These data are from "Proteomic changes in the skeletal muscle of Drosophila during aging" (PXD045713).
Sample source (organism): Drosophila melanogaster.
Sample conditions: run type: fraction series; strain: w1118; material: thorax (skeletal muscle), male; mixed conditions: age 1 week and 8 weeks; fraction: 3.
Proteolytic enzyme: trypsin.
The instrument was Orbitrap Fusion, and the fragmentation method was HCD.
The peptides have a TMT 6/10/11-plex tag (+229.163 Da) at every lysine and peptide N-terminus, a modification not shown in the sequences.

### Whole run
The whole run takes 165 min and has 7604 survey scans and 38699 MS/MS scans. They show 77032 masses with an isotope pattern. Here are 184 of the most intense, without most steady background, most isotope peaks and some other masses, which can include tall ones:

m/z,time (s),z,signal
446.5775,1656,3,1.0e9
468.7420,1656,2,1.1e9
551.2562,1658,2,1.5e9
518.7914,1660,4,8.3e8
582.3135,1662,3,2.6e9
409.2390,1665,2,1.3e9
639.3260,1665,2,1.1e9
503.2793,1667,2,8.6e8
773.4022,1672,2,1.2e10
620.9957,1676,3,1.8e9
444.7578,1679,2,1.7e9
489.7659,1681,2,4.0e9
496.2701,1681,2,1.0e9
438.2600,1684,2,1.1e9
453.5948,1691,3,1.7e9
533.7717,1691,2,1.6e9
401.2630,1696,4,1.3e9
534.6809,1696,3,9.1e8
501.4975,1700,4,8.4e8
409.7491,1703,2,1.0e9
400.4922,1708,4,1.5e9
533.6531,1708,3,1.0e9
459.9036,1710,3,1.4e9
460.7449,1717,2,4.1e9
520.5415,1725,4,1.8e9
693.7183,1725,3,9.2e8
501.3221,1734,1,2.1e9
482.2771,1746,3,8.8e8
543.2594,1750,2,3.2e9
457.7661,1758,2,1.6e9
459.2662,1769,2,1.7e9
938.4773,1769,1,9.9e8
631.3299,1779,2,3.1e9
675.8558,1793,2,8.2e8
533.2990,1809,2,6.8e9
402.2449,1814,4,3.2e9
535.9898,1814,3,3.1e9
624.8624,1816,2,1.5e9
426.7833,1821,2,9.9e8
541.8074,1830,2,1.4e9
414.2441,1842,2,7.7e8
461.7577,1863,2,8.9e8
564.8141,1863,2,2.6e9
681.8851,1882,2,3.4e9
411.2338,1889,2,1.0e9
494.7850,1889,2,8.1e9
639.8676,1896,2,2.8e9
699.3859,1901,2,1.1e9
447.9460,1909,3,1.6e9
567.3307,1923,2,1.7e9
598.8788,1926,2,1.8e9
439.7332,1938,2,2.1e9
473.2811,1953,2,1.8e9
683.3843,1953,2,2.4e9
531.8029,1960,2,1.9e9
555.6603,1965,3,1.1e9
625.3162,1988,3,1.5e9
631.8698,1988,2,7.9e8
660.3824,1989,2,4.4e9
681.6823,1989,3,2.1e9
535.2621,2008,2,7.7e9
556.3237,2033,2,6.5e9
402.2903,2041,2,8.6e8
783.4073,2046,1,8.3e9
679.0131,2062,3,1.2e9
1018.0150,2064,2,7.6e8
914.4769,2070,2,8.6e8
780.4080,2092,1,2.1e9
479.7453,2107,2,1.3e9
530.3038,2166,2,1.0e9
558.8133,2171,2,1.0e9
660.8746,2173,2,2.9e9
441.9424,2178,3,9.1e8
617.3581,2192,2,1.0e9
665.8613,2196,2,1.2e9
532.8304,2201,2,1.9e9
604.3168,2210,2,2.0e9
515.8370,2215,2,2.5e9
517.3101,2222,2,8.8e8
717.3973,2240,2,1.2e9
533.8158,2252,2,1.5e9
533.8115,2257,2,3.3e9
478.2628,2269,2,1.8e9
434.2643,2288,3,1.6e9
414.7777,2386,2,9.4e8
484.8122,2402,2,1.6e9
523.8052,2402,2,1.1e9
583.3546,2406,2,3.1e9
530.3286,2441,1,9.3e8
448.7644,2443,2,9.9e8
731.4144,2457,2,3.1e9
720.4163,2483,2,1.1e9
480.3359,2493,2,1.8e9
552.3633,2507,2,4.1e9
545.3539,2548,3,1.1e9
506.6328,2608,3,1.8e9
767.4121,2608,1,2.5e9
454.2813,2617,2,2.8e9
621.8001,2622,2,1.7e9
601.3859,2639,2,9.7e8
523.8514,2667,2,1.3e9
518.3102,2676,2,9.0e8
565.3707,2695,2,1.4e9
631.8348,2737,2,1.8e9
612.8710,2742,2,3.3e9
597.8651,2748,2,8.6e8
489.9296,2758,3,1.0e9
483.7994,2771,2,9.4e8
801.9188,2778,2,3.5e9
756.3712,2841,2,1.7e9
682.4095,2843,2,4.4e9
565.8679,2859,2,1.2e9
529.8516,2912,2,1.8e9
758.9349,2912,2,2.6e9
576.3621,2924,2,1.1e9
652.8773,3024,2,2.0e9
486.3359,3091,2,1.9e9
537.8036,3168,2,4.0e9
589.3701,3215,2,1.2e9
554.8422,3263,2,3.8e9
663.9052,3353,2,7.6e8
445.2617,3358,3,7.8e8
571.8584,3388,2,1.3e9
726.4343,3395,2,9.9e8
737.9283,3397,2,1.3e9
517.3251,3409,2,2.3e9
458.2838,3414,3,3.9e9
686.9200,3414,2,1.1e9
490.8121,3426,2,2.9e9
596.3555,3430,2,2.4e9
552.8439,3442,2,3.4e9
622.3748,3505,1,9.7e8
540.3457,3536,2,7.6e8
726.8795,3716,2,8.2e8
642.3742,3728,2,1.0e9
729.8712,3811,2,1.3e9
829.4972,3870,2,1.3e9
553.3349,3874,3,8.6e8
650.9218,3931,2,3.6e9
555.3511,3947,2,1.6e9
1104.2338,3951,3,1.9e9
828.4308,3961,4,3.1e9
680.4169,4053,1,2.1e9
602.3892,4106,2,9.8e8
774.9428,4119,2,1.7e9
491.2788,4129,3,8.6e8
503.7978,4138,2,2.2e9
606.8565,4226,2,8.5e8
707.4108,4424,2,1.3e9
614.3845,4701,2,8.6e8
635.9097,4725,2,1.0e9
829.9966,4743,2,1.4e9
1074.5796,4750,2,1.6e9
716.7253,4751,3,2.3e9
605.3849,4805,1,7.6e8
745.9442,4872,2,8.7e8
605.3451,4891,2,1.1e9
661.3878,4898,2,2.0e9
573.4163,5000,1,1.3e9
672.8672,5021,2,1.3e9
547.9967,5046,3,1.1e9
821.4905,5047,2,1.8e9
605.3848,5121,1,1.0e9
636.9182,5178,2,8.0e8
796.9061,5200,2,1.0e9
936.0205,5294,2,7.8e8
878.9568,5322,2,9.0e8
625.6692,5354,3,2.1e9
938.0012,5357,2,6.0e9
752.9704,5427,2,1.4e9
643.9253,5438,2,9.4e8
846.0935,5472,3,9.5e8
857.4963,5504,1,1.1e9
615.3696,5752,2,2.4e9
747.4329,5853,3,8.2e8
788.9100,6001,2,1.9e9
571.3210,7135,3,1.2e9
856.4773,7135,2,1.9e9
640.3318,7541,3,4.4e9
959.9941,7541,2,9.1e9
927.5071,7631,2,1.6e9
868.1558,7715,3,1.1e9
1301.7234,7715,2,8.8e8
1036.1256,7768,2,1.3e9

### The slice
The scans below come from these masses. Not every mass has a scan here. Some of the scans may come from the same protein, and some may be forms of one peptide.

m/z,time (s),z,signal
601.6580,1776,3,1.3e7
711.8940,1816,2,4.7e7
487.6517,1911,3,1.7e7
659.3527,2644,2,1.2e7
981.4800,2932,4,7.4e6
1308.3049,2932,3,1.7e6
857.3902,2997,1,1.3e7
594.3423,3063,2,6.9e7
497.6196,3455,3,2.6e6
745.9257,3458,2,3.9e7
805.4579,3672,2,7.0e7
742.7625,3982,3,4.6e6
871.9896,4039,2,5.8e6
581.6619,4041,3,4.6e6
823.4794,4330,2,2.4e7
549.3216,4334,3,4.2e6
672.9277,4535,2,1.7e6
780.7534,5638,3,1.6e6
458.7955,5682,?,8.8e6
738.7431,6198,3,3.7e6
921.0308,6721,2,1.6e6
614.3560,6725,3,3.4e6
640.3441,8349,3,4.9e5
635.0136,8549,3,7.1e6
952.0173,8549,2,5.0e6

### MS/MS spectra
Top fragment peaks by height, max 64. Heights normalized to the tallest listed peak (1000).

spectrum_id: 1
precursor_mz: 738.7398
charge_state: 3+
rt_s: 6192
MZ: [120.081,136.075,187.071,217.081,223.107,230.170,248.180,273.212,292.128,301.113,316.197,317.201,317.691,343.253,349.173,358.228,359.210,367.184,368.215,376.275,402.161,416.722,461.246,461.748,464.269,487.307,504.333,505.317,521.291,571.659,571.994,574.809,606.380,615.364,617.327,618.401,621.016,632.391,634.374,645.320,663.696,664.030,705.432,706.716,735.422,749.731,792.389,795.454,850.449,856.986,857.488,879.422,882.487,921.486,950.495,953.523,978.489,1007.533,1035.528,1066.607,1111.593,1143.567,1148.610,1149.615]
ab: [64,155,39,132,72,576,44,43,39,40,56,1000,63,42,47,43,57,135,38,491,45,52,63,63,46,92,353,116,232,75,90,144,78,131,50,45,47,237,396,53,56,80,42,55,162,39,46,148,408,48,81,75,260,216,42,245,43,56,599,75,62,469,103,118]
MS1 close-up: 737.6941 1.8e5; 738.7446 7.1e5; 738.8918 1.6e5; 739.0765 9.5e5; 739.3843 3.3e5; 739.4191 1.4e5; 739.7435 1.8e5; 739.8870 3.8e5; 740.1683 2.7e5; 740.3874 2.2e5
Identified fragments: 376.28: y_1, 504.33: y_2, 632.39: y_3, 795.45: y_4, 882.49: y_5, 953.52: y_6, 1066.61: y_7, 317.20: b_1, 464.27: b_2, 521.29: b_3, 634.37: b_4, 735.42: b_5, 850.45: b_6, 921.49: b_7, 1035.53: b_8, 1148.61: b_9, 487.31: y_2-NH3, 615.36: y_3-NH3, 606.38: a_4, 1007.53: a_8, 187.07: internal DA, 217.08: internal TD, 292.13: internal YQ, 301.11: internal DAN, 402.16: internal TDAN, 120.08: imm. F, 136.08: imm. Y, 230.17: tag ion, 1149.62: b_9 M+1
Shortlist:
  SFGITDANLLASYQQK | confident
Protein: Exocyst complex component 4 (Sec8, Q9VNH6)

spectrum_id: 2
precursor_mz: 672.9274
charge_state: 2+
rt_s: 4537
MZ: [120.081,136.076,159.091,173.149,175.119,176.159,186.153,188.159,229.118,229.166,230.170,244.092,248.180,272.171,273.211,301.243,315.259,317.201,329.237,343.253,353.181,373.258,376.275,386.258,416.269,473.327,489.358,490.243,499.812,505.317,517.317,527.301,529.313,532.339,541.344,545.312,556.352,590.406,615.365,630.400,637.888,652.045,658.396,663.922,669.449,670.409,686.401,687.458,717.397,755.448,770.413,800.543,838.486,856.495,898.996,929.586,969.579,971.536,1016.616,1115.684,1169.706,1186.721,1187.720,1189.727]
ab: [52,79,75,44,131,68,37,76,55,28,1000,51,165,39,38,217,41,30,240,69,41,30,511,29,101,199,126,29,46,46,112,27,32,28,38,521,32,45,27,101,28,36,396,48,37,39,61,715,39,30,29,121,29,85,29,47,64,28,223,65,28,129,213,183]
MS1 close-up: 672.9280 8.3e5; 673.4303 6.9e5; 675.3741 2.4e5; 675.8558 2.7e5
Identified fragments: 376.28: y_1, 489.36: y_2, 590.41: y_3, 687.46: y_4, 800.54: y_5, 929.59: y_6, 1016.62: y_7, 329.24: b_1, 416.27: b_2, 545.31: b_3, 658.40: b_4, 755.45: b_5, 856.50: b_6, 969.58: b_7, 669.45: y_4-H2O, 499.81: y_7-H2O++, 527.30: b_3-H2O, 838.49: b_6-H2O, 301.24: a_1, 517.32: a_3, 630.40: a_4, 663.92: parent-H2O++, 230.17: tag ion
Shortlist:
  VSELPTLK | confident
Protein: Trehalose 6-phosphate phosphatase (Tppl, Q9VM18)

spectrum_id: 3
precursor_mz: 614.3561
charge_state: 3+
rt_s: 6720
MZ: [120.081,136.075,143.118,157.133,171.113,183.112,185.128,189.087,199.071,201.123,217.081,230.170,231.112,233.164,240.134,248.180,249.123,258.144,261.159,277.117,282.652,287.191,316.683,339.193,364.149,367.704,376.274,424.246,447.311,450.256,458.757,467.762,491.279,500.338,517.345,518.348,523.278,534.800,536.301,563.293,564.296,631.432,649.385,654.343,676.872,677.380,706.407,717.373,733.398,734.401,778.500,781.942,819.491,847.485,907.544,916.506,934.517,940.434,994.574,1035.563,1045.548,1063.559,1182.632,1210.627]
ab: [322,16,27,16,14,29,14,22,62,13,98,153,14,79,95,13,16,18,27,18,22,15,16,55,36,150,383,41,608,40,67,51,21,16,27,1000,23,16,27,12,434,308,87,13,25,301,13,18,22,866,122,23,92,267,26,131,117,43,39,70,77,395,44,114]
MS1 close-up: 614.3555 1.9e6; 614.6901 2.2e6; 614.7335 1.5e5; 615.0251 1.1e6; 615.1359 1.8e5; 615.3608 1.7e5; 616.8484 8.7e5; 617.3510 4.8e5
Identified fragments: 376.27: y_1, 447.31: y_2, 518.35: y_3, 631.43: y_4, 778.50: y_5, 907.54: y_6, 994.57: y_7, 287.19: b_1, 450.26: b_2, 564.30: b_3, 677.38: b_4, 734.40: b_5, 847.49: b_6, 934.52: b_7, 1063.56: b_8, 1210.63: b_9, 500.34: y_3-H2O, 717.37: b_5-NH3, 916.51: b_7-H2O, 1045.55: b_8-H2O, 536.30: a_3, 649.39: a_4, 706.41: a_5, 819.49: a_6, 1035.56: a_8, 1182.63: a_9, 143.12: internal IG-CO, 157.13: internal IA-CO, 171.11: internal IG, 183.11: internal IS-H2O, 185.13: internal IA, 189.09: internal SE-CO, 199.07: internal SE-H2O, 201.12: internal IS, 217.08: internal SE, 233.16: internal FI-CO, 240.13: internal GIS-H2O, 249.12: internal EF-CO, 258.14: internal GIS, 261.16: internal FI, 277.12: internal EF, 364.15: internal SEF, 120.08: imm. F, 136.08: imm. Y, 230.17: tag ion
Shortlist:
  GYNIGISEFIAAK | confident
Protein: Beta-alanyl-bioamine nonribosomal peptide synthetase ebony (e, Q9VDC6)

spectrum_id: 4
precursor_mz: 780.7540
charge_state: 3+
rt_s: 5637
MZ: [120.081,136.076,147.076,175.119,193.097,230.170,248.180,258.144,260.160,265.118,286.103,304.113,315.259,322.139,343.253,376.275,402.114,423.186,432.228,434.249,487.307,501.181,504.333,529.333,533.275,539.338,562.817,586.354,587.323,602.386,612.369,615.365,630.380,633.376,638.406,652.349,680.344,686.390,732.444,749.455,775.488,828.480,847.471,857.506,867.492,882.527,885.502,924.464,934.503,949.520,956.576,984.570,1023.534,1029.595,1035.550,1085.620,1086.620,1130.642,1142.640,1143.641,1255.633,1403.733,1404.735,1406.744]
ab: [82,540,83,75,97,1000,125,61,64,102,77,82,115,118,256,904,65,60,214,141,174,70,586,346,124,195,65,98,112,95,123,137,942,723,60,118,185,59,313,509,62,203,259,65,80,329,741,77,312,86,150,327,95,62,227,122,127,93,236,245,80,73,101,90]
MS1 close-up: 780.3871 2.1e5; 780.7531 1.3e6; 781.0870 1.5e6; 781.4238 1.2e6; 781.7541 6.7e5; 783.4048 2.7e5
Identified fragments: 376.28: y_1, 504.33: y_2, 633.38: y_3, 732.44: y_4, 847.47: y_5, 934.50: y_6, 1035.55: y_7, 1255.63: y_9, 343.25: b_1, 529.33: b_2, 630.38: b_3, 828.48: b_5, 885.50: b_6, 984.57: b_7, 1085.62: b_8, 1142.64: b_9, 1406.74: b_11, 487.31: y_2-NH3, 615.37: y_3-H2O, 612.37: b_3-H2O, 867.49: b_6-H2O, 315.26: a_1, 602.39: a_3, 857.51: a_6, 956.58: a_7, 258.14: internal TGV, 265.12: internal YT, 286.10: internal TSD-H2O, 304.11: internal TSD, 322.14: internal TGY, 423.19: internal TGYT, 136.08: imm. Y, 230.17: tag ion, 1086.62: b_8 M+1, 1143.64: b_9 M+1
Shortlist:
  LWTPTGVTGYTSDVEQK | confident
Protein: Isoform B of Titin (sls, Q9I7U4-3) (or a close relative)
Likely also present: SDTFPFVYK (2+), giving 432.23: b_2, 533.28: b_3, 539.34: y_2, 638.41: y_3, 680.34: b_4, 882.53: y_5, 924.46: b_6, 1023.53: b_7, 1029.60: y_6, 1130.64: y_7

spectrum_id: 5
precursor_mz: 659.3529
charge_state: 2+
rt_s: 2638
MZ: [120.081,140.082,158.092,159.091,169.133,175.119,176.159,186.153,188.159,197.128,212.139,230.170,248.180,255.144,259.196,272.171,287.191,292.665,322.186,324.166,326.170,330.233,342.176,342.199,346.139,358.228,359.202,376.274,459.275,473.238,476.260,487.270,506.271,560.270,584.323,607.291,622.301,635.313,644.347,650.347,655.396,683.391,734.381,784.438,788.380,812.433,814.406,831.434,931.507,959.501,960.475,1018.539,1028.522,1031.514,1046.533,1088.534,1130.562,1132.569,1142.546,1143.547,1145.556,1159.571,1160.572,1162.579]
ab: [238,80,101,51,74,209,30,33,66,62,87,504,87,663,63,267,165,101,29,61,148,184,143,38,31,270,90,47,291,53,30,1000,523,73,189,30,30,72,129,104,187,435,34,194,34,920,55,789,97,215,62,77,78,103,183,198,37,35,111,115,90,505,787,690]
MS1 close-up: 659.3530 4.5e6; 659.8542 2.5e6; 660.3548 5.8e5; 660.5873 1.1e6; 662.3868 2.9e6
Identified fragments: 175.12: y_1, 272.17: y_2, 359.20: y_3, 506.27: y_4, 635.31: y_5, 734.38: y_6, 831.43: y_7, 960.48: y_8, 1031.51: y_9, 287.19: b_1, 358.23: b_2, 487.27: b_3, 584.32: b_4, 683.39: b_5, 812.43: b_6, 959.50: b_7, 1046.53: b_8, 158.09: y_1-NH3, 255.14: y_2-NH3, 342.18: y_3-NH3, 814.41: y_7-NH3, 1028.52: b_8-H2O, 259.20: a_1, 330.23: a_2, 459.28: a_3, 655.40: a_5, 784.44: a_6, 931.51: a_7, 1018.54: a_8, 650.35: parent-H2O++, 169.13: internal PV-CO, 197.13: internal PV, 326.17: internal EPV, 473.24: internal PVEF, 560.27: internal PVEFS, 120.08: imm. F, 230.17: tag ion
Shortlist:
  GAEPVEFSPR | confident
Protein: UPF0587 protein CG4646 (CG4646, A1Z9A2)

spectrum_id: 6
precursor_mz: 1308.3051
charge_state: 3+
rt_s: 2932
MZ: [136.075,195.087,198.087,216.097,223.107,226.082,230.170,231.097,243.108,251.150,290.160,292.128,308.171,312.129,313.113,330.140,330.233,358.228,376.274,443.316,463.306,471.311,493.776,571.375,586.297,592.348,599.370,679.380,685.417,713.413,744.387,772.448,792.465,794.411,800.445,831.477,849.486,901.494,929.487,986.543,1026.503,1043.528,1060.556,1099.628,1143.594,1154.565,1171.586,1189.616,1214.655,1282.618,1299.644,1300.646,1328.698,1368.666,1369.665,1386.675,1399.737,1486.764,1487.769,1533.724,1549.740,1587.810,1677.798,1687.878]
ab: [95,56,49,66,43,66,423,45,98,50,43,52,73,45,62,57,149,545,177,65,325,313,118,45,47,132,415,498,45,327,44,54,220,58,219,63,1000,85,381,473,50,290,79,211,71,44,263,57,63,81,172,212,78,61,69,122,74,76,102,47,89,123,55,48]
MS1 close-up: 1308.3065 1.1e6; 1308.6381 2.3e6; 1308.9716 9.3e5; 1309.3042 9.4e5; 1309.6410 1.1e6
Identified fragments: 376.27: y_1, 463.31: y_2, 592.35: y_3, 679.38: y_4, 792.47: y_5, 849.49: y_6, 986.54: y_7, 493.78: y_7++, 1099.63: y_8, 1214.66: y_9, 1328.70: y_10, 1399.74: y_11, 1486.76: y_12, 1587.81: y_13, 794.41: y_13++, 358.23: b_1, 471.31: b_2, 599.37: b_3, 713.41: b_4, 800.45: b_5, 929.49: b_6, 1043.53: b_7, 1171.59: b_8, 1299.64: b_9, 1386.68: b_10, 1549.74: b_11, 1677.80: b_12, 831.48: y_6-H2O, 1026.50: b_7-NH3, 1154.57: b_8-NH3, 1282.62: b_9-NH3, 1368.67: b_10-H2O, 330.23: a_1, 443.32: a_2, 571.38: a_3, 685.42: a_4, 772.45: a_5, 901.49: a_6, 1143.59: a_8, 195.09: internal HG, 198.09: internal QS-H2O, 216.10: internal QS, 231.10: internal TE, 243.11: internal QN, 251.15: internal LH, 292.13: internal YQ, 308.17: internal LHG, 312.13: internal QNS-H2O, 330.14: internal QNS, 136.08: imm. Y, 230.17: tag ion, 1300.65: b_9 M+1, 1369.67: b_10-H2O M+1, 1487.77: y_12 M+1
Shortlist:
  QIQNSENQQSYQNSQTEVTSANDLHGLSESK | confident
Protein: Isoform B of Titin (sls, Q9I7U4-3) (or a close relative)

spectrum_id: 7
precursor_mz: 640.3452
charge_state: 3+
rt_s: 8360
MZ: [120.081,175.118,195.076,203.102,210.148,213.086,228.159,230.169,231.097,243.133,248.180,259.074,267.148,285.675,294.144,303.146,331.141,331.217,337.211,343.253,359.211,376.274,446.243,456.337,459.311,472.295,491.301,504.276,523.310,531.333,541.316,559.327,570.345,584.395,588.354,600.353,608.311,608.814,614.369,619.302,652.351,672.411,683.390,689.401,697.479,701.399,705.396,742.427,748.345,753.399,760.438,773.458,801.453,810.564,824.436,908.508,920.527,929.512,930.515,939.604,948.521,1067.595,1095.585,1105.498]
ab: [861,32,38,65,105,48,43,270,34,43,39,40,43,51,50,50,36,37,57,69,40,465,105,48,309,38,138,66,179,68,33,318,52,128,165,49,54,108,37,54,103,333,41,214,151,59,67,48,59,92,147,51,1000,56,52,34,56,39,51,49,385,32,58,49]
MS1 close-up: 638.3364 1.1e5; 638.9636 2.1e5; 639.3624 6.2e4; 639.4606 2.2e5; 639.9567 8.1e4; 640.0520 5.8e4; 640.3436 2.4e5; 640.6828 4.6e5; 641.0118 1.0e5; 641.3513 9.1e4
Identified fragments: 376.27: y_1, 523.31: y_2, 652.35: y_3, 753.40: y_4, 824.44: y_5, 359.21: b_1, 446.24: b_2, 559.33: b_3, 672.41: b_4, 801.45: b_5, 948.52: b_6, 1095.59: b_7, 459.31: y_2-CH4SO, 588.35: y_3-CH4SO, 689.40: y_4-CH4SO, 760.44: y_5-CH4SO, 541.32: b_3-H2O, 930.52: b_6-H2O, 331.22: a_1, 531.33: a_3, 773.46: a_5, 920.53: a_6, 1067.60: a_7, 203.10: internal TE-CO, 213.09: internal TE-H2O, 231.10: internal TE, 243.13: internal LE, 120.08: imm. F, 230.17: tag ion
Shortlist:
  ESLLEFFATEM(+15.99)K | confident
Protein: Isoleucine--tRNA ligase, cytoplasmic (IleRS, Q8MSW0)

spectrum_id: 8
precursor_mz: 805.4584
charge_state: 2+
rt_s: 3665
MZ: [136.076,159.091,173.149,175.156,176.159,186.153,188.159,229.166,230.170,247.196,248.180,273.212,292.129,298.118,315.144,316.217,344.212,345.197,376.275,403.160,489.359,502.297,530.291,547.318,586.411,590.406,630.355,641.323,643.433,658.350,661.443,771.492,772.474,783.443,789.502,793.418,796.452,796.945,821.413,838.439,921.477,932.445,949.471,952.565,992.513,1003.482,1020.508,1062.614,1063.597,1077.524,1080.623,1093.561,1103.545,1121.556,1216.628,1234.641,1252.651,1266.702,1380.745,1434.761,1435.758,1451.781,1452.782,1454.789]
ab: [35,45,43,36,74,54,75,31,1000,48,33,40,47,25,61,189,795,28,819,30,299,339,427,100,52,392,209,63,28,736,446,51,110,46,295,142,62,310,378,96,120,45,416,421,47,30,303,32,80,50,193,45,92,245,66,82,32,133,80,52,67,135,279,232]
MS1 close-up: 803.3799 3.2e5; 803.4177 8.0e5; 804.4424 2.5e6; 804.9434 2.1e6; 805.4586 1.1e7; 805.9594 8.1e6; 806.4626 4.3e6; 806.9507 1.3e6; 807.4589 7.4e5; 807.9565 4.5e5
Identified fragments: 376.28: y_1, 489.36: y_2, 590.41: y_3, 661.44: y_4, 789.50: y_5, 952.57: y_6, 1080.62: y_7, 1266.70: y_8, 344.21: b_1, 530.29: b_2, 658.35: b_3, 821.41: b_4, 949.47: b_5, 1020.51: b_6, 1121.56: b_7, 1234.64: b_8, 643.43: y_4-H2O, 771.49: y_5-H2O, 772.47: y_5-NH3, 1062.61: y_7-H2O, 1063.60: y_7-NH3, 641.32: b_3-NH3, 932.45: b_5-NH3, 1003.48: b_6-NH3, 1103.55: b_7-H2O, 1216.63: b_8-H2O, 316.22: a_1, 502.30: a_2, 630.36: a_3, 793.42: a_4, 921.48: a_5, 992.51: a_6, 1093.56: a_7, 796.45: parent-H2O++, 796.95: parent-NH3++, 292.13: internal QY, 315.14: internal WQ, 136.08: imm. Y, 159.09: imm. W, 230.17: tag ion
Shortlist:
  NWQYQATIK | confident
Protein: 26S proteasome non-ATPase regulatory subunit 6 (Rpn7, Q9V3G7)

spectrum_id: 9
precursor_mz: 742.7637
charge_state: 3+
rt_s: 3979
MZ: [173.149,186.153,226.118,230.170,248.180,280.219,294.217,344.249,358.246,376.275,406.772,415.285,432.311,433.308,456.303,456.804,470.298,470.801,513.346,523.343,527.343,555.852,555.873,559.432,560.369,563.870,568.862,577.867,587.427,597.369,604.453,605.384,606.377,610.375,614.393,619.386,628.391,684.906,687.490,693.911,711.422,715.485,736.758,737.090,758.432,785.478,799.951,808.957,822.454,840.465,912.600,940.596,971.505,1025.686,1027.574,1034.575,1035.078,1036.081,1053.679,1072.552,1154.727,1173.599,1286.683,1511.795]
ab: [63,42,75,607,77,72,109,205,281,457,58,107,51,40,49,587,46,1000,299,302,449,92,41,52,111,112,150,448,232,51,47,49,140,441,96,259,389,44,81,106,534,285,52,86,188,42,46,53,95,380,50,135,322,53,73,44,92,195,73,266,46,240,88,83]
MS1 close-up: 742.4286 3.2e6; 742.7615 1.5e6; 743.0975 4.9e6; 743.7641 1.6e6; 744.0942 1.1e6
Identified fragments: 376.28: y_1, 523.34: y_2, 610.38: y_3, 711.42: y_4, 840.47: y_5, 971.51: y_6, 1072.55: y_7, 1173.60: y_8, 1286.68: y_9, 1511.80: y_11, 587.43: b_1, 294.22: b_1++, 715.49: b_2, 358.25: b_2++, 406.77: b_3++, 940.60: b_4, 470.80: b_4++, 1053.68: b_5, 527.34: b_5++, 1154.73: b_6, 577.87: b_6++, 628.39: b_7++, 693.91: b_8++, 758.43: b_9++, 808.96: b_10++, 822.45: y_5-H2O, 568.86: b_6-H2O++, 619.39: b_7-H2O++, 684.91: b_8-H2O++, 799.95: b_10-H2O++, 559.43: a_1, 687.49: a_2, 912.60: a_4, 1025.69: a_5, 736.76: parent-H2O+++, 737.09: parent-NH3+++, 226.12: internal QP, 230.17: tag ion
Shortlist:
  KQPQLTTMETSFK | confident
Protein: Isoform B of Titin (sls, Q9I7U4-3) (or a close relative)

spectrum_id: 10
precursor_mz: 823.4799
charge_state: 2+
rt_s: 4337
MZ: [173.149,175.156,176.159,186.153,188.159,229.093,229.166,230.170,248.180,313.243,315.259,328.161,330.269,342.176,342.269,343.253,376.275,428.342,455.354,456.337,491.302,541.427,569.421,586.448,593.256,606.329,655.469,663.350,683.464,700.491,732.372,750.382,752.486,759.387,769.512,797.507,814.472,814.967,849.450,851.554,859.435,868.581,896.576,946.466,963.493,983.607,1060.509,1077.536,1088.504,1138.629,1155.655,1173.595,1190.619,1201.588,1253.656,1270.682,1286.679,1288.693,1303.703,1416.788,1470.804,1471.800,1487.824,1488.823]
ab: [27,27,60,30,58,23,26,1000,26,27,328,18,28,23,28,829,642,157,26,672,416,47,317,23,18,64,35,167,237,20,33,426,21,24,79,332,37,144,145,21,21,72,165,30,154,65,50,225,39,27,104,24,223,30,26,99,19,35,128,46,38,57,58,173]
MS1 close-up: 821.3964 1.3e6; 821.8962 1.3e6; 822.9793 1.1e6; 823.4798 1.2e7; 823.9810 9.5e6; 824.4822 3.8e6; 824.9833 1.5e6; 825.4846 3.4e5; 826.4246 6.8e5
Identified fragments: 376.28: y_1, 491.30: y_2, 606.33: y_3, 663.35: y_4, 750.38: y_5, 849.45: y_6, 963.49: y_7, 1077.54: y_8, 1190.62: y_9, 1303.70: y_10, 343.25: b_1, 456.34: b_2, 569.42: b_3, 683.46: b_4, 797.51: b_5, 896.58: b_6, 983.61: b_7, 1155.66: b_9, 1270.68: b_10, 732.37: y_5-H2O, 946.47: y_7-NH3, 1060.51: y_8-NH3, 1173.60: y_9-NH3, 1286.68: y_10-NH3, 1138.63: b_9-NH3, 1253.66: b_10-NH3, 315.26: a_1, 428.34: a_2, 541.43: a_3, 655.47: a_4, 769.51: a_5, 868.58: a_6, 814.47: parent-H2O++, 814.97: parent-NH3++, 229.09: internal NN, 328.16: internal NNV, 342.18: internal LNN, 230.17: tag ion
Shortlist:
  LILNNVSGDDK | confident
Protein: Isoform B of Titin (sls, Q9I7U4-3) (or a close relative)

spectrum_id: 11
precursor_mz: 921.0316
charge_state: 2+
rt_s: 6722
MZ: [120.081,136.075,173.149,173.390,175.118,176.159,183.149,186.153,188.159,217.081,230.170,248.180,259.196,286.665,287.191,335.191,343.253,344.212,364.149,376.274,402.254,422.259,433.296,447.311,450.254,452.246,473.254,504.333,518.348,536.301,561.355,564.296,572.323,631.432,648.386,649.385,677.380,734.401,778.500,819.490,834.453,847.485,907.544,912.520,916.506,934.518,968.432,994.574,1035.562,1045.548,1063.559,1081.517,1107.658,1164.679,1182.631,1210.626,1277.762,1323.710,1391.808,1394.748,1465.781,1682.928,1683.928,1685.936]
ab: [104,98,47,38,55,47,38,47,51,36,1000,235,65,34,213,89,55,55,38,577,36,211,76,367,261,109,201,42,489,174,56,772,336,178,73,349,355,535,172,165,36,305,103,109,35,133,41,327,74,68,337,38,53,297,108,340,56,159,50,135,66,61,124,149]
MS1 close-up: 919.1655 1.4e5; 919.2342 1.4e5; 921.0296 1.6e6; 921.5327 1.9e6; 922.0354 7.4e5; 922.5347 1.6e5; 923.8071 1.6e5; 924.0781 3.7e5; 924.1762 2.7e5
Same neutral mass as scan 3, in a different charge state and at about the same time. Recurring here: scan 3's b_9, y_1, y_2, y_3, y_4, y_5, y_6 and y_7.
Identified fragments: 376.27: y_1, 447.31: y_2, 518.35: y_3, 631.43: y_4, 778.50: y_5, 907.54: y_6, 994.57: y_7, 1107.66: y_8, 1164.68: y_9, 1277.76: y_10, 1391.81: y_11, 287.19: b_1, 450.25: b_2, 564.30: b_3, 677.38: b_4, 734.40: b_5, 847.49: b_6, 934.52: b_7, 1063.56: b_8, 1210.63: b_9, 1323.71: b_10, 1394.75: b_11, 1465.78: b_12, 916.51: b_7-H2O, 1045.55: b_8-H2O, 259.20: a_1, 422.26: a_2, 536.30: a_3, 649.39: a_4, 819.49: a_6, 1035.56: a_8, 1182.63: a_9, 912.52: parent-NH3++, 217.08: internal SE, 364.15: internal SEF, 120.08: imm. F, 136.08: imm. Y, 230.17: tag ion
Shortlist:
  GYNIGISEFIAAK | confident
Protein: Beta-alanyl-bioamine nonribosomal peptide synthetase ebony (e, Q9VDC6)

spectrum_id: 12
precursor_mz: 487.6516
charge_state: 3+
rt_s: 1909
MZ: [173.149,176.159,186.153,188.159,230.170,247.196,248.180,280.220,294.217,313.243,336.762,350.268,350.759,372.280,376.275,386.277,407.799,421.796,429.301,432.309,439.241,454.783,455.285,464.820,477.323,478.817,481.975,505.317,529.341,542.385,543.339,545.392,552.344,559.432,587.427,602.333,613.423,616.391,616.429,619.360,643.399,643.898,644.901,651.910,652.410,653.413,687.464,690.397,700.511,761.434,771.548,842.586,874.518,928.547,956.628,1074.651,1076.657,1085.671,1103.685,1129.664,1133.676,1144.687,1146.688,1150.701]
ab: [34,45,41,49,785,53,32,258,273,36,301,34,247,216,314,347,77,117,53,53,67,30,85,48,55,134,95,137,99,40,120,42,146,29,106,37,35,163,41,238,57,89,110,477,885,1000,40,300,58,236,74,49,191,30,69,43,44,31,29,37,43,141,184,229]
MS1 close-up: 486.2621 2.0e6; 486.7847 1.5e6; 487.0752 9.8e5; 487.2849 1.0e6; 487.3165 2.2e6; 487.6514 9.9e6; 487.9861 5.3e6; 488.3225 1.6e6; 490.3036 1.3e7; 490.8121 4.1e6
Identified fragments: 376.28: y_1, 505.32: y_2, 619.36: y_3, 690.40: y_4, 761.43: y_5, 874.52: y_6, 587.43: b_1, 294.22: b_1++, 700.51: b_2, 350.76: b_2++, 771.55: b_3, 386.28: b_3++, 842.59: b_4, 421.80: b_4++, 956.63: b_5, 478.82: b_5++, 1085.67: b_6, 543.34: b_6++, 602.33: y_3-NH3, 559.43: a_1, 481.98: parent-NH3+++, 230.17: tag ion
Shortlist:
  KLAANEK | confident
Protein: Trehalose 6-phosphate phosphatase (Tppl, Q9VM18)

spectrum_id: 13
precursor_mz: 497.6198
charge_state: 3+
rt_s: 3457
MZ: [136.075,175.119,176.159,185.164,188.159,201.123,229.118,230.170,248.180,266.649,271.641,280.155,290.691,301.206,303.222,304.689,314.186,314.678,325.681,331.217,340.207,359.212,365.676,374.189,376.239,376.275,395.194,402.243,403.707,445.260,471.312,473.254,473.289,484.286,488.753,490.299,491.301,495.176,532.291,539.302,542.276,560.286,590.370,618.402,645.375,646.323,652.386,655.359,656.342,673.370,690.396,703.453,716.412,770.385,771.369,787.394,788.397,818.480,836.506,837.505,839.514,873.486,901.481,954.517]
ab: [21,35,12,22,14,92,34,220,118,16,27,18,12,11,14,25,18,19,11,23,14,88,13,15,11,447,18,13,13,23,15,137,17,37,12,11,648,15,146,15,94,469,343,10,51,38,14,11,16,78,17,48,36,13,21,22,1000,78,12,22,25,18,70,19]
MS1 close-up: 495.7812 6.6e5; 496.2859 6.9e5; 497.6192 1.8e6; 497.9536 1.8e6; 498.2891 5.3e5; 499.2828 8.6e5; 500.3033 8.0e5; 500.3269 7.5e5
Identified fragments: 376.28: y_1, 491.30: y_2, 590.37: y_3, 703.45: y_4, 818.48: y_5, 359.21: b_1, 473.25: b_2, 560.29: b_3, 673.37: b_4, 788.40: b_5, 901.48: b_6, 473.29: y_2-H2O, 542.28: b_3-H2O, 655.36: b_4-H2O, 656.34: b_4-NH3, 770.39: b_5-H2O, 771.37: b_5-NH3, 331.22: a_1, 445.26: a_2, 532.29: a_3, 645.38: a_4, 873.49: a_6, 201.12: internal SI, 229.12: internal ID, 230.17: tag ion
Shortlist:
  ENSIDIVDK | confident
Protein: UPF0587 protein CG4646 (CG4646, A1Z9A2)

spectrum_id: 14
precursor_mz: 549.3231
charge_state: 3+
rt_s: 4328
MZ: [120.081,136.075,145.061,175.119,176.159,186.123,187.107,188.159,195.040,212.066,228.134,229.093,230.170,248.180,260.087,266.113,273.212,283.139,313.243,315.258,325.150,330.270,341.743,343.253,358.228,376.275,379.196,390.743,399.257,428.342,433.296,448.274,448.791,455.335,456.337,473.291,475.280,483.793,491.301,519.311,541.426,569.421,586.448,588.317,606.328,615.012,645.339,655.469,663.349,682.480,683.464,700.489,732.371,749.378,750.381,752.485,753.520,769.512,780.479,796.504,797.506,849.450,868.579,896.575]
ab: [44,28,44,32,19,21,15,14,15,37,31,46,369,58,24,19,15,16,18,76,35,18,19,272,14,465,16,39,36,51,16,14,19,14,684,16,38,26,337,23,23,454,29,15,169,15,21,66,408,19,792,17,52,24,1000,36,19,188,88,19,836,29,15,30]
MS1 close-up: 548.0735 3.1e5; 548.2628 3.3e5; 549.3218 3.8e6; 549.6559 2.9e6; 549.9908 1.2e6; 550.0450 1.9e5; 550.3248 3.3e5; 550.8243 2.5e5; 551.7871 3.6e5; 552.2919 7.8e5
The same neutral mass as scan 10, at another charge and at about the same time. Recurring here: that scan's b_5, b_6, y_1, y_2, y_3, y_4, y_5 and y_6.
Identified fragments: 376.28: y_1, 491.30: y_2, 606.33: y_3, 663.35: y_4, 750.38: y_5, 849.45: y_6, 343.25: b_1, 456.34: b_2, 569.42: b_3, 683.46: b_4, 797.51: b_5, 896.58: b_6, 473.29: y_2-H2O, 588.32: y_3-H2O, 645.34: y_4-H2O, 732.37: y_5-H2O, 780.48: b_5-NH3, 315.26: a_1, 428.34: a_2, 541.43: a_3, 655.47: a_4, 769.51: a_5, 868.58: a_6, 145.06: internal SG, 187.11: internal VS, 228.13: internal LN, 229.09: internal NN, 260.09: internal SGD, 230.17: tag ion
Shortlist:
  LILNNVSGDDK | confident
Protein: Isoform B of Titin (sls, Q9I7U4-3) (or a close relative)

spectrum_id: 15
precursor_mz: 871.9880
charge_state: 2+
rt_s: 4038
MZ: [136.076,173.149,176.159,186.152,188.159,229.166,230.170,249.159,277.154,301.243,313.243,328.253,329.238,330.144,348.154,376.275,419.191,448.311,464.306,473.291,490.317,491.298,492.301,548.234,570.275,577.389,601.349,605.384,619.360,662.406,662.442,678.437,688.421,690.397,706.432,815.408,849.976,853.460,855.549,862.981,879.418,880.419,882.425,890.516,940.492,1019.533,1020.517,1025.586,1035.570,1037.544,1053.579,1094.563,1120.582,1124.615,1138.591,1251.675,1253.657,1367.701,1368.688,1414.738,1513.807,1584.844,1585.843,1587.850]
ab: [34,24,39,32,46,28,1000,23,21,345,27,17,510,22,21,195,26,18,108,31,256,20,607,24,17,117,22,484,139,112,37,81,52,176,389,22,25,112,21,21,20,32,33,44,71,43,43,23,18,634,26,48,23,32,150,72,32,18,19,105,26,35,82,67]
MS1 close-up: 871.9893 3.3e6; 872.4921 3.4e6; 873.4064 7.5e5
Identified fragments: 376.28: y_1, 490.32: y_2, 619.36: y_3, 690.40: y_4, 853.46: y_5, 940.49: y_6, 1037.54: y_7, 1138.59: y_8, 1251.68: y_9, 1414.74: y_10, 329.24: b_1, 492.30: b_2, 605.38: b_3, 706.43: b_4, 890.52: b_6, 1053.58: b_7, 1124.62: b_8, 1253.66: b_9, 1367.70: b_10, 473.29: y_2-NH3, 601.35: y_3-H2O, 1019.53: y_7-H2O, 1020.52: y_7-NH3, 1120.58: y_8-H2O, 688.42: b_4-H2O, 1035.57: b_7-H2O, 301.24: a_1, 464.31: a_2, 577.39: a_3, 678.44: a_4, 1025.59: a_7, 862.98: parent-H2O++, 249.16: internal YL-CO, 277.15: internal YL, 330.14: internal PSY-H2O, 348.15: internal PSY, 419.19: internal PSYA, 548.23: internal PSYAE, 136.08: imm. Y, 230.17: tag ion
Shortlist:
  VYLTPSYAENK | confident
Protein: RE40670p (Q5U190)

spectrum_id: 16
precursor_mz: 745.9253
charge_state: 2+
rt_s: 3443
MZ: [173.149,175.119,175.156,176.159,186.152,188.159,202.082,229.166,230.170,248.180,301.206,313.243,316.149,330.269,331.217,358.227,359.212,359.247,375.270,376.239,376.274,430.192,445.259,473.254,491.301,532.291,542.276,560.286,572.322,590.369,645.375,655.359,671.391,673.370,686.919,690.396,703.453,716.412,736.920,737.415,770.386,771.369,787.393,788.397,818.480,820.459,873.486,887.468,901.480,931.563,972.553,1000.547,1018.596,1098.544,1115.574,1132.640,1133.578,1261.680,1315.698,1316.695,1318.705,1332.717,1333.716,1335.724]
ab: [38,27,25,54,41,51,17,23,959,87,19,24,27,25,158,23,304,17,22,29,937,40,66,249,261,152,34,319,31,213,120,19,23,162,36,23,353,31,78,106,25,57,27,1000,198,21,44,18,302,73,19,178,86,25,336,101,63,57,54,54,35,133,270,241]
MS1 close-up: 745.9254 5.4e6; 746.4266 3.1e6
The same neutral mass as scan 13, in a different charge state and at about the same time. Shared peaks include that scan's b_4, b_5, b_6, y_1, y_2, y_3, y_4 and y_5.
Identified fragments: 376.27: y_1, 491.30: y_2, 590.37: y_3, 703.45: y_4, 818.48: y_5, 931.56: y_6, 1018.60: y_7, 1132.64: y_8, 359.21: b_1, 473.25: b_2, 560.29: b_3, 673.37: b_4, 788.40: b_5, 901.48: b_6, 1000.55: b_7, 1115.57: b_8, 359.25: y_1-NH3, 542.28: b_3-H2O, 655.36: b_4-H2O, 770.39: b_5-H2O, 771.37: b_5-NH3, 1098.54: b_8-NH3, 331.22: a_1, 445.26: a_2, 532.29: a_3, 645.38: a_4, 873.49: a_6, 972.55: a_7, 736.92: parent-H2O++, 737.42: parent-NH3++, 202.08: internal NS, 316.15: internal SID, 430.19: internal NSID, 230.17: tag ion
Shortlist:
  ENSIDIVDK | confident
Protein: UPF0587 protein CG4646 (CG4646, A1Z9A2)

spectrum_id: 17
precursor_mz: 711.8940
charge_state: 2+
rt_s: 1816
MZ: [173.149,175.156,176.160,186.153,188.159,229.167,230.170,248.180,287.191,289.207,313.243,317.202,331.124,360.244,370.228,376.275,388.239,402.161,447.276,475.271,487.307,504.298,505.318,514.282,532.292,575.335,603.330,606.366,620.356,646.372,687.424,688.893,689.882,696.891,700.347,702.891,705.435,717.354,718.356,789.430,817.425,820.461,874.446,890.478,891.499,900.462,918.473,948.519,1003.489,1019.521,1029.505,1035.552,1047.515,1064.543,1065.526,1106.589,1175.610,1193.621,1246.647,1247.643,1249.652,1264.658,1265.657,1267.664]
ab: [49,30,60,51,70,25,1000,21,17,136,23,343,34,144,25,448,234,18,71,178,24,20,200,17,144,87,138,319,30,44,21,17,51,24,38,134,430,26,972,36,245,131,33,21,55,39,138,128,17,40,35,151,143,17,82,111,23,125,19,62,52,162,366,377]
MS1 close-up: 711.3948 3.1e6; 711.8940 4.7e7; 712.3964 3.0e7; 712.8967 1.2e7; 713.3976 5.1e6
Identified fragments: 376.28: y_1, 505.32: y_2, 606.37: y_3, 705.44: y_4, 820.46: y_5, 891.50: y_6, 948.52: y_7, 1035.55: y_8, 1106.59: y_9, 317.20: b_1, 388.24: b_2, 475.27: b_3, 532.29: b_4, 603.33: b_5, 718.36: b_6, 817.43: b_7, 918.47: b_8, 1047.52: b_9, 487.31: y_2-H2O, 687.42: y_4-H2O, 370.23: b_2-H2O, 514.28: b_4-H2O, 700.35: b_6-H2O, 900.46: b_8-H2O, 1029.51: b_9-H2O, 289.21: a_1, 360.24: a_2, 447.28: a_3, 504.30: a_4, 575.34: a_5, 789.43: a_7, 890.48: a_8, 1019.52: a_9, 702.89: parent-H2O++, 331.12: internal SGAD, 230.17: tag ion
Shortlist:
  SASGADVTEK | confident
Protein: RE10231p (Dmel\CG4658, Q9VL57)

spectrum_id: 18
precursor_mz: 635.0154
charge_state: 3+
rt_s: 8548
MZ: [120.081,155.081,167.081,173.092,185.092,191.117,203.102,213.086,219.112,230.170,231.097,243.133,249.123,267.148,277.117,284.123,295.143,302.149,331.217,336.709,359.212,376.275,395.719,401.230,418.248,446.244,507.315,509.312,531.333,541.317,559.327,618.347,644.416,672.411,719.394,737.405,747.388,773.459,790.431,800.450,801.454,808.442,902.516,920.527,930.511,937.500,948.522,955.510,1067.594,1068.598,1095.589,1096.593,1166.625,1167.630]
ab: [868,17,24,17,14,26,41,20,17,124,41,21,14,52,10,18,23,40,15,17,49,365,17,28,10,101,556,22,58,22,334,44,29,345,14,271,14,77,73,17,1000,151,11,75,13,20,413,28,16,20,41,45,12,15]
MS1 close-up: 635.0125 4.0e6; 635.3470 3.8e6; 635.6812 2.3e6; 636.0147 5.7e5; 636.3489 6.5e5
Relative to scan 7, the neutral mass is about 15.99 Da lighter. Shared peaks include scan 7's b_1, b_2, b_3, b_4, b_5, b_6, b_7 and y_1. Moved by the same mass: scan 7's y_2 to 507.32, y_4 to 737.41, y_5 to 808.44.
Identified fragments: 376.28: y_1, 507.32: y_2, 737.41: y_4, 808.44: y_5, 955.51: y_6, 359.21: b_1, 446.24: b_2, 559.33: b_3, 672.41: b_4, 801.45: b_5, 948.52: b_6, 1095.59: b_7, 1166.63: b_8, 618.35: y_3-H2O, 719.39: y_4-H2O, 790.43: y_5-H2O, 395.72: y_5-H2O++, 937.50: y_6-H2O, 541.32: b_3-H2O, 930.51: b_6-H2O, 331.22: a_1, 418.25: a_2, 531.33: a_3, 644.42: a_4, 773.46: a_5, 920.53: a_6, 1067.59: a_7, 155.08: internal AT-H2O, 173.09: internal AT, 191.12: internal FA-CO, 203.10: internal TE-CO, 213.09: internal TE-H2O, 219.11: internal FA, 231.10: internal TE, 243.13: internal LE, 249.12: internal EF-CO, 267.15: internal FF-CO, 277.12: internal EF, 295.14: internal FF, 120.08: imm. F, 230.17: tag ion, 1068.60: a_7 M+1, 1096.59: b_7 M+1, 1167.63: b_8 M+1
Shortlist:
  ESLLEFFATEMK | confident
Protein: Isoleucine--tRNA ligase, cytoplasmic (IleRS, Q8MSW0)

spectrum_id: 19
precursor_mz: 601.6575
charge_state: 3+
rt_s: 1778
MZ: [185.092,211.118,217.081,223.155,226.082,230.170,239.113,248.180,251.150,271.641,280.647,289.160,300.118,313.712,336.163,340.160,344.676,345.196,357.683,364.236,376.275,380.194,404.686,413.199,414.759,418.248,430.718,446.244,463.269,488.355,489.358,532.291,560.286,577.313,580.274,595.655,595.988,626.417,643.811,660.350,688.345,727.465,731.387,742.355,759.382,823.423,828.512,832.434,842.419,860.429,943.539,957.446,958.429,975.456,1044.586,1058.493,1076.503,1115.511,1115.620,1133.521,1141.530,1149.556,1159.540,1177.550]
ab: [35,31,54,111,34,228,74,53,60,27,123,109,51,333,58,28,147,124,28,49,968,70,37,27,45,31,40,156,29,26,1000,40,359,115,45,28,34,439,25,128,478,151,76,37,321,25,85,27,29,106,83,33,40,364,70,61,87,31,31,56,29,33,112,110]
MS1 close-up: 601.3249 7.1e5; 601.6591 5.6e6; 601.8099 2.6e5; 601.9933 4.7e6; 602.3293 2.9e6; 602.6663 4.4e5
Identified fragments: 376.28: y_1, 489.36: y_2, 626.42: y_3, 313.71: y_3++, 727.47: y_4, 364.24: y_4++, 828.51: y_5, 414.76: y_5++, 943.54: y_6, 1044.59: y_7, 1115.62: y_8, 345.20: b_1, 446.24: b_2, 560.29: b_3, 688.35: b_4, 759.38: b_5, 860.43: b_6, 975.46: b_7, 1076.50: b_8, 1177.55: b_9, 463.27: y_6-H2O++, 742.36: b_5-NH3, 842.42: b_6-H2O, 957.45: b_7-H2O, 958.43: b_7-NH3, 1058.49: b_8-H2O, 1159.54: b_9-H2O, 418.25: a_2, 532.29: a_3, 660.35: a_4, 731.39: a_5, 832.43: a_6, 1149.56: a_9, 595.66: parent-H2O+++, 595.99: parent-NH3+++, 211.12: internal TH-CO, 217.08: internal TD, 223.16: internal HI-CO, 239.11: internal TH, 251.15: internal HI, 340.16: internal TTH, 230.17: tag ion
Shortlist:
  DTNQATDTTHIK | confident
Protein: Isoform B of Titin (sls, Q9I7U4-3) (or a close relative)

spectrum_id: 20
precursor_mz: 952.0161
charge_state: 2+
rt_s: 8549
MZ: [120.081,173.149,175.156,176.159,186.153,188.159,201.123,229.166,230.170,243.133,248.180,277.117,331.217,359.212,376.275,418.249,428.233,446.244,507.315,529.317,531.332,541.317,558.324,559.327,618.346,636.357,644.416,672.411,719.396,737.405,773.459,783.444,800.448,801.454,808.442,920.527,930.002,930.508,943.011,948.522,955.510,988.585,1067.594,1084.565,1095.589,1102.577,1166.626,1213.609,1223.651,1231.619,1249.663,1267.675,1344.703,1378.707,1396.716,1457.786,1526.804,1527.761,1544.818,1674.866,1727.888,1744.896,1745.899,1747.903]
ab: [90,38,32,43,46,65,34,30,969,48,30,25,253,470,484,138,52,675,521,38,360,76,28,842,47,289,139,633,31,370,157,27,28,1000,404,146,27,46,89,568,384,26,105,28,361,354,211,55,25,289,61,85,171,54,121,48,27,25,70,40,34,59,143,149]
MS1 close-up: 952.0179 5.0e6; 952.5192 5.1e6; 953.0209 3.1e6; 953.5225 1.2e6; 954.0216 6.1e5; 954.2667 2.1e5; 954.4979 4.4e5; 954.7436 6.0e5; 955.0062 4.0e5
Same neutral mass as scan 18, at another charge and at about the same time. Recurring here: scan 18's b_6, b_7, b_8, y_1, y_2, y_4, y_5 and y_6.
Identified fragments: 376.28: y_1, 507.32: y_2, 636.36: y_3, 737.41: y_4, 808.44: y_5, 955.51: y_6, 1102.58: y_7, 1231.62: y_8, 1344.70: y_9, 1457.79: y_10, 1544.82: y_11, 359.21: b_1, 446.24: b_2, 559.33: b_3, 672.41: b_4, 801.45: b_5, 948.52: b_6, 1095.59: b_7, 1166.63: b_8, 1267.68: b_9, 1396.72: b_10, 1527.76: b_11, 618.35: y_3-H2O, 719.40: y_4-H2O, 1084.57: y_7-H2O, 1213.61: y_8-H2O, 1526.80: y_11-H2O, 428.23: b_2-H2O, 541.32: b_3-H2O, 783.44: b_5-H2O, 930.51: b_6-H2O, 1249.66: b_9-H2O, 1378.71: b_10-H2O, 331.22: a_1, 418.25: a_2, 531.33: a_3, 644.42: a_4, 773.46: a_5, 920.53: a_6, 1067.59: a_7, 943.01: parent-H2O++, 201.12: internal SL, 243.13: internal LE, 277.12: internal EF, 120.08: imm. F, 230.17: tag ion
Shortlist:
  ESLLEFFATEMK | confident
Protein: Isoleucine--tRNA ligase, cytoplasmic (IleRS, Q8MSW0)

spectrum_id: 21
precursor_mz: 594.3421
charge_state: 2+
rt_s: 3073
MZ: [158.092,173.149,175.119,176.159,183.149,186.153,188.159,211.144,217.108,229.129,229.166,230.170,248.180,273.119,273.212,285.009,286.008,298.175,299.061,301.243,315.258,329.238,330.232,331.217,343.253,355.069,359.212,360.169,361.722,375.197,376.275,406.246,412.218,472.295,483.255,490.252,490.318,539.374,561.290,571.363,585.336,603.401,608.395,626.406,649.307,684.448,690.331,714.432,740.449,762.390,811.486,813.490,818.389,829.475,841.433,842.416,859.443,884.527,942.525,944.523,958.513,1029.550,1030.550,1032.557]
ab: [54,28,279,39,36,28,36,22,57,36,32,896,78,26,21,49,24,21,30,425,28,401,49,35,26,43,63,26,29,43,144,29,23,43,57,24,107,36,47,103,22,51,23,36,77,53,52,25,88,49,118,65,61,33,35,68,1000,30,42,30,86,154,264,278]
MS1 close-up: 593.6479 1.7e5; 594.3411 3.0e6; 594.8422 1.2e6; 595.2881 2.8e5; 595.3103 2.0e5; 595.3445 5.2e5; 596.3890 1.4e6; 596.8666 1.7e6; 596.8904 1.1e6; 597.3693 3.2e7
Identified fragments: 175.12: y_1, 649.31: y_6, 762.39: y_7, 859.44: y_8, 329.24: b_1, 539.37: b_3, 626.41: b_4, 740.45: b_5, 811.49: b_6, 942.53: b_7, 158.09: y_1-NH3, 229.13: y_2-NH3, 360.17: y_3-NH3, 841.43: y_8-H2O, 842.42: y_8-NH3, 608.40: b_4-H2O, 301.24: a_1, 585.34: parent-H2O++, 183.15: internal PL-CO, 211.14: internal PL, 273.12: internal SNA, 298.18: internal PLS, 412.22: internal PLSN, 483.26: internal PLSNA, 230.17: tag ion
Shortlist:
  VPLSNAMAR | confident
Protein: Isoform B of Titin (sls, Q9I7U4-3) (or a close relative)

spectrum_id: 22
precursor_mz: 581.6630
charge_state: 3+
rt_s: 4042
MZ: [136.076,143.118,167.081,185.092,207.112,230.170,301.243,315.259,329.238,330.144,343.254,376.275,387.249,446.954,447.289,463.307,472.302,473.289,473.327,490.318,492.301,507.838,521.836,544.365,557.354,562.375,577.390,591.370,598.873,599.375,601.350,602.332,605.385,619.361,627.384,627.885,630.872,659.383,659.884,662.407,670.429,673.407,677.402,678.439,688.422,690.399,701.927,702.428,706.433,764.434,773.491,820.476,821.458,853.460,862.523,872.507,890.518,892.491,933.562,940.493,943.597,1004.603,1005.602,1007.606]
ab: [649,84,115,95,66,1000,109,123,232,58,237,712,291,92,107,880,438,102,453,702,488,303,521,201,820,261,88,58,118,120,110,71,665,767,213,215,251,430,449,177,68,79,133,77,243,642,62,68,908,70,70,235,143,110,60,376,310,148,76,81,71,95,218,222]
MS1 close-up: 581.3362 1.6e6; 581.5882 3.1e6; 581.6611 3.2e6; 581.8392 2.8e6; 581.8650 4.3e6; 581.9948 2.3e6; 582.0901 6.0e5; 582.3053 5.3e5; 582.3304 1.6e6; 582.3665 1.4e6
The same neutral mass as scan 15, in a different charge state and at about the same time. The peaks in common include scan 15's b_4, b_6, y_1, y_2, y_3, y_4, y_5 and y_6.
Identified fragments: 376.28: y_1, 490.32: y_2, 619.36: y_3, 690.40: y_4, 853.46: y_5, 940.49: y_6, 329.24: b_1, 492.30: b_2, 605.39: b_3, 706.43: b_4, 890.52: b_6, 473.29: y_2-NH3, 601.35: y_3-H2O, 602.33: y_3-NH3, 688.42: b_4-H2O, 872.51: b_6-H2O, 301.24: a_1, 577.39: a_3, 678.44: a_4, 862.52: a_6, 167.08: internal PS-H2O, 185.09: internal PS, 136.08: imm. Y, 230.17: tag ion
Shortlist:
  VYLTPSYAENK | confident
Protein: RE40670p (Q5U190)

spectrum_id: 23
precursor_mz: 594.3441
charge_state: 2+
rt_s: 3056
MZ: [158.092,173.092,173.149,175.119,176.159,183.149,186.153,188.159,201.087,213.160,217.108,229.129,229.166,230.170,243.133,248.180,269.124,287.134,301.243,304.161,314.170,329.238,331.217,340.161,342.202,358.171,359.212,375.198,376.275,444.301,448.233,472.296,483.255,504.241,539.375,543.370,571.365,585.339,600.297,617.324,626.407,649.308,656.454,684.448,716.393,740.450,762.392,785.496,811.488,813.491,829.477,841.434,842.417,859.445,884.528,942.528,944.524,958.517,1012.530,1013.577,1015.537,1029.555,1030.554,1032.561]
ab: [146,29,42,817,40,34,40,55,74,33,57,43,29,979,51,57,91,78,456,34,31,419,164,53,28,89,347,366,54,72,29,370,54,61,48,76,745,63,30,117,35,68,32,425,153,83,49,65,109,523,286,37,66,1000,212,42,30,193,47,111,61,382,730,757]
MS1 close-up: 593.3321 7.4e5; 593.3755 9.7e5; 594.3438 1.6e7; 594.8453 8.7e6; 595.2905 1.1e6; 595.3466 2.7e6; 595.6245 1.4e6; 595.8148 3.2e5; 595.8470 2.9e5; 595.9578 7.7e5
The same precursor as scan 21 and at about the same time. Shared peaks include scan 21's b_4, b_5, b_6, b_7, y_1, y_6, y_7 and y_8.
Identified fragments: 175.12: y_1, 448.23: y_4, 649.31: y_6, 762.39: y_7, 859.45: y_8, 329.24: b_1, 539.38: b_3, 626.41: b_4, 740.45: b_5, 811.49: b_6, 942.53: b_7, 158.09: y_1-NH3, 229.13: y_2-NH3, 841.43: y_8-H2O, 842.42: y_8-NH3, 301.24: a_1, 585.34: parent-H2O++, 483.26: internal PLSNA, 230.17: tag ion
Shortlist:
  VPLSNAMAR | confident
Protein: Isoform B of Titin (sls, Q9I7U4-3) (or a close relative)
Likely also present: ELVIEAER (2+), giving 304.16: y_2, 375.20: y_3, 472.30: b_2, 504.24: y_4, 571.37: b_3, 617.32: y_5, 684.45: b_4, 716.39: y_6, 813.49: b_5, 829.48: y_7, 884.53: b_6, 1013.58: b_7

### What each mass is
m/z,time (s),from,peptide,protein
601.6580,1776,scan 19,DTNQATDTTHIK,sls (or a close relative)
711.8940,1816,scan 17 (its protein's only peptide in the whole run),SASGADVTEK,RE10231p (Q9VL57) (rests on one peptide)
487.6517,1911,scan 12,KLAANEK,Tppl
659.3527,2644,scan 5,GAEPVEFSPR,CG4646
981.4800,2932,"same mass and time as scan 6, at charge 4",QIQNSENQQSYQNSQTEVTSANDLHGLSESK,sls (or a close relative)
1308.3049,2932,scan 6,QIQNSENQQSYQNSQTEVTSANDLHGLSESK,sls (or a close relative)
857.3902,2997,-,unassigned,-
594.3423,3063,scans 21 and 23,VPLSNAMAR,sls (or a close relative)
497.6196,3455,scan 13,ENSIDIVDK,CG4646
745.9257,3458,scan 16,ENSIDIVDK,CG4646
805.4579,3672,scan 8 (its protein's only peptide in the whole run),NWQYQATIK,Rpn7 (rests on one peptide)
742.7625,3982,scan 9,KQPQLTTMETSFK,sls (or a close relative)
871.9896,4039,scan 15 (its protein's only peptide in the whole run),VYLTPSYAENK,RE40670p (Q5U190) (rests on one peptide)
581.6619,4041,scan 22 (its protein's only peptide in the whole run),VYLTPSYAENK,RE40670p (Q5U190) (rests on one peptide)
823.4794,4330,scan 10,LILNNVSGDDK,sls (or a close relative)
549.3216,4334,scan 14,LILNNVSGDDK,sls (or a close relative)
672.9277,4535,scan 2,VSELPTLK,Tppl
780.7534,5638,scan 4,LWTPTGVTGYTSDVEQK,sls (or a close relative)
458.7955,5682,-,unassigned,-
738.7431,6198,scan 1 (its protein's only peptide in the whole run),SFGITDANLLASYQQK,Sec8 (rests on one peptide)
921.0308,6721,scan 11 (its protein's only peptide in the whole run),GYNIGISEFIAAK,e (rests on one peptide)
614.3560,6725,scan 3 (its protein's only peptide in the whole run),GYNIGISEFIAAK,e (rests on one peptide)
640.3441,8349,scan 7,ESLLEFFATEM(+15.99)K,IleRS
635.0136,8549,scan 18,ESLLEFFATEMK,IleRS
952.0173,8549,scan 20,ESLLEFFATEMK,IleRS

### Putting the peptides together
- Scans 2 and 12: 2 peptides of Trehalose 6-phosphate phosphatase (Tppl, Q9VM18). These scans cover residues 61-67 and 239-246 of its 276 residues.
- Scans 4, 6, 9, 10, 14, 19, 21 and 23: 6 peptides of Isoform B of Titin (sls, Q9I7U4-3). These scans cover residues 428-436, 705-715, 1199-1229, 1499-1515, 1666-1678 and 10877-10888 of its 17970 residues. Each could also come from a close relative.
- Scans 5, 13 and 16: 2 peptides of UPF0587 protein CG4646 (CG4646, A1Z9A2). These scans cover residues 74-82 and 105-114 of its 163 residues.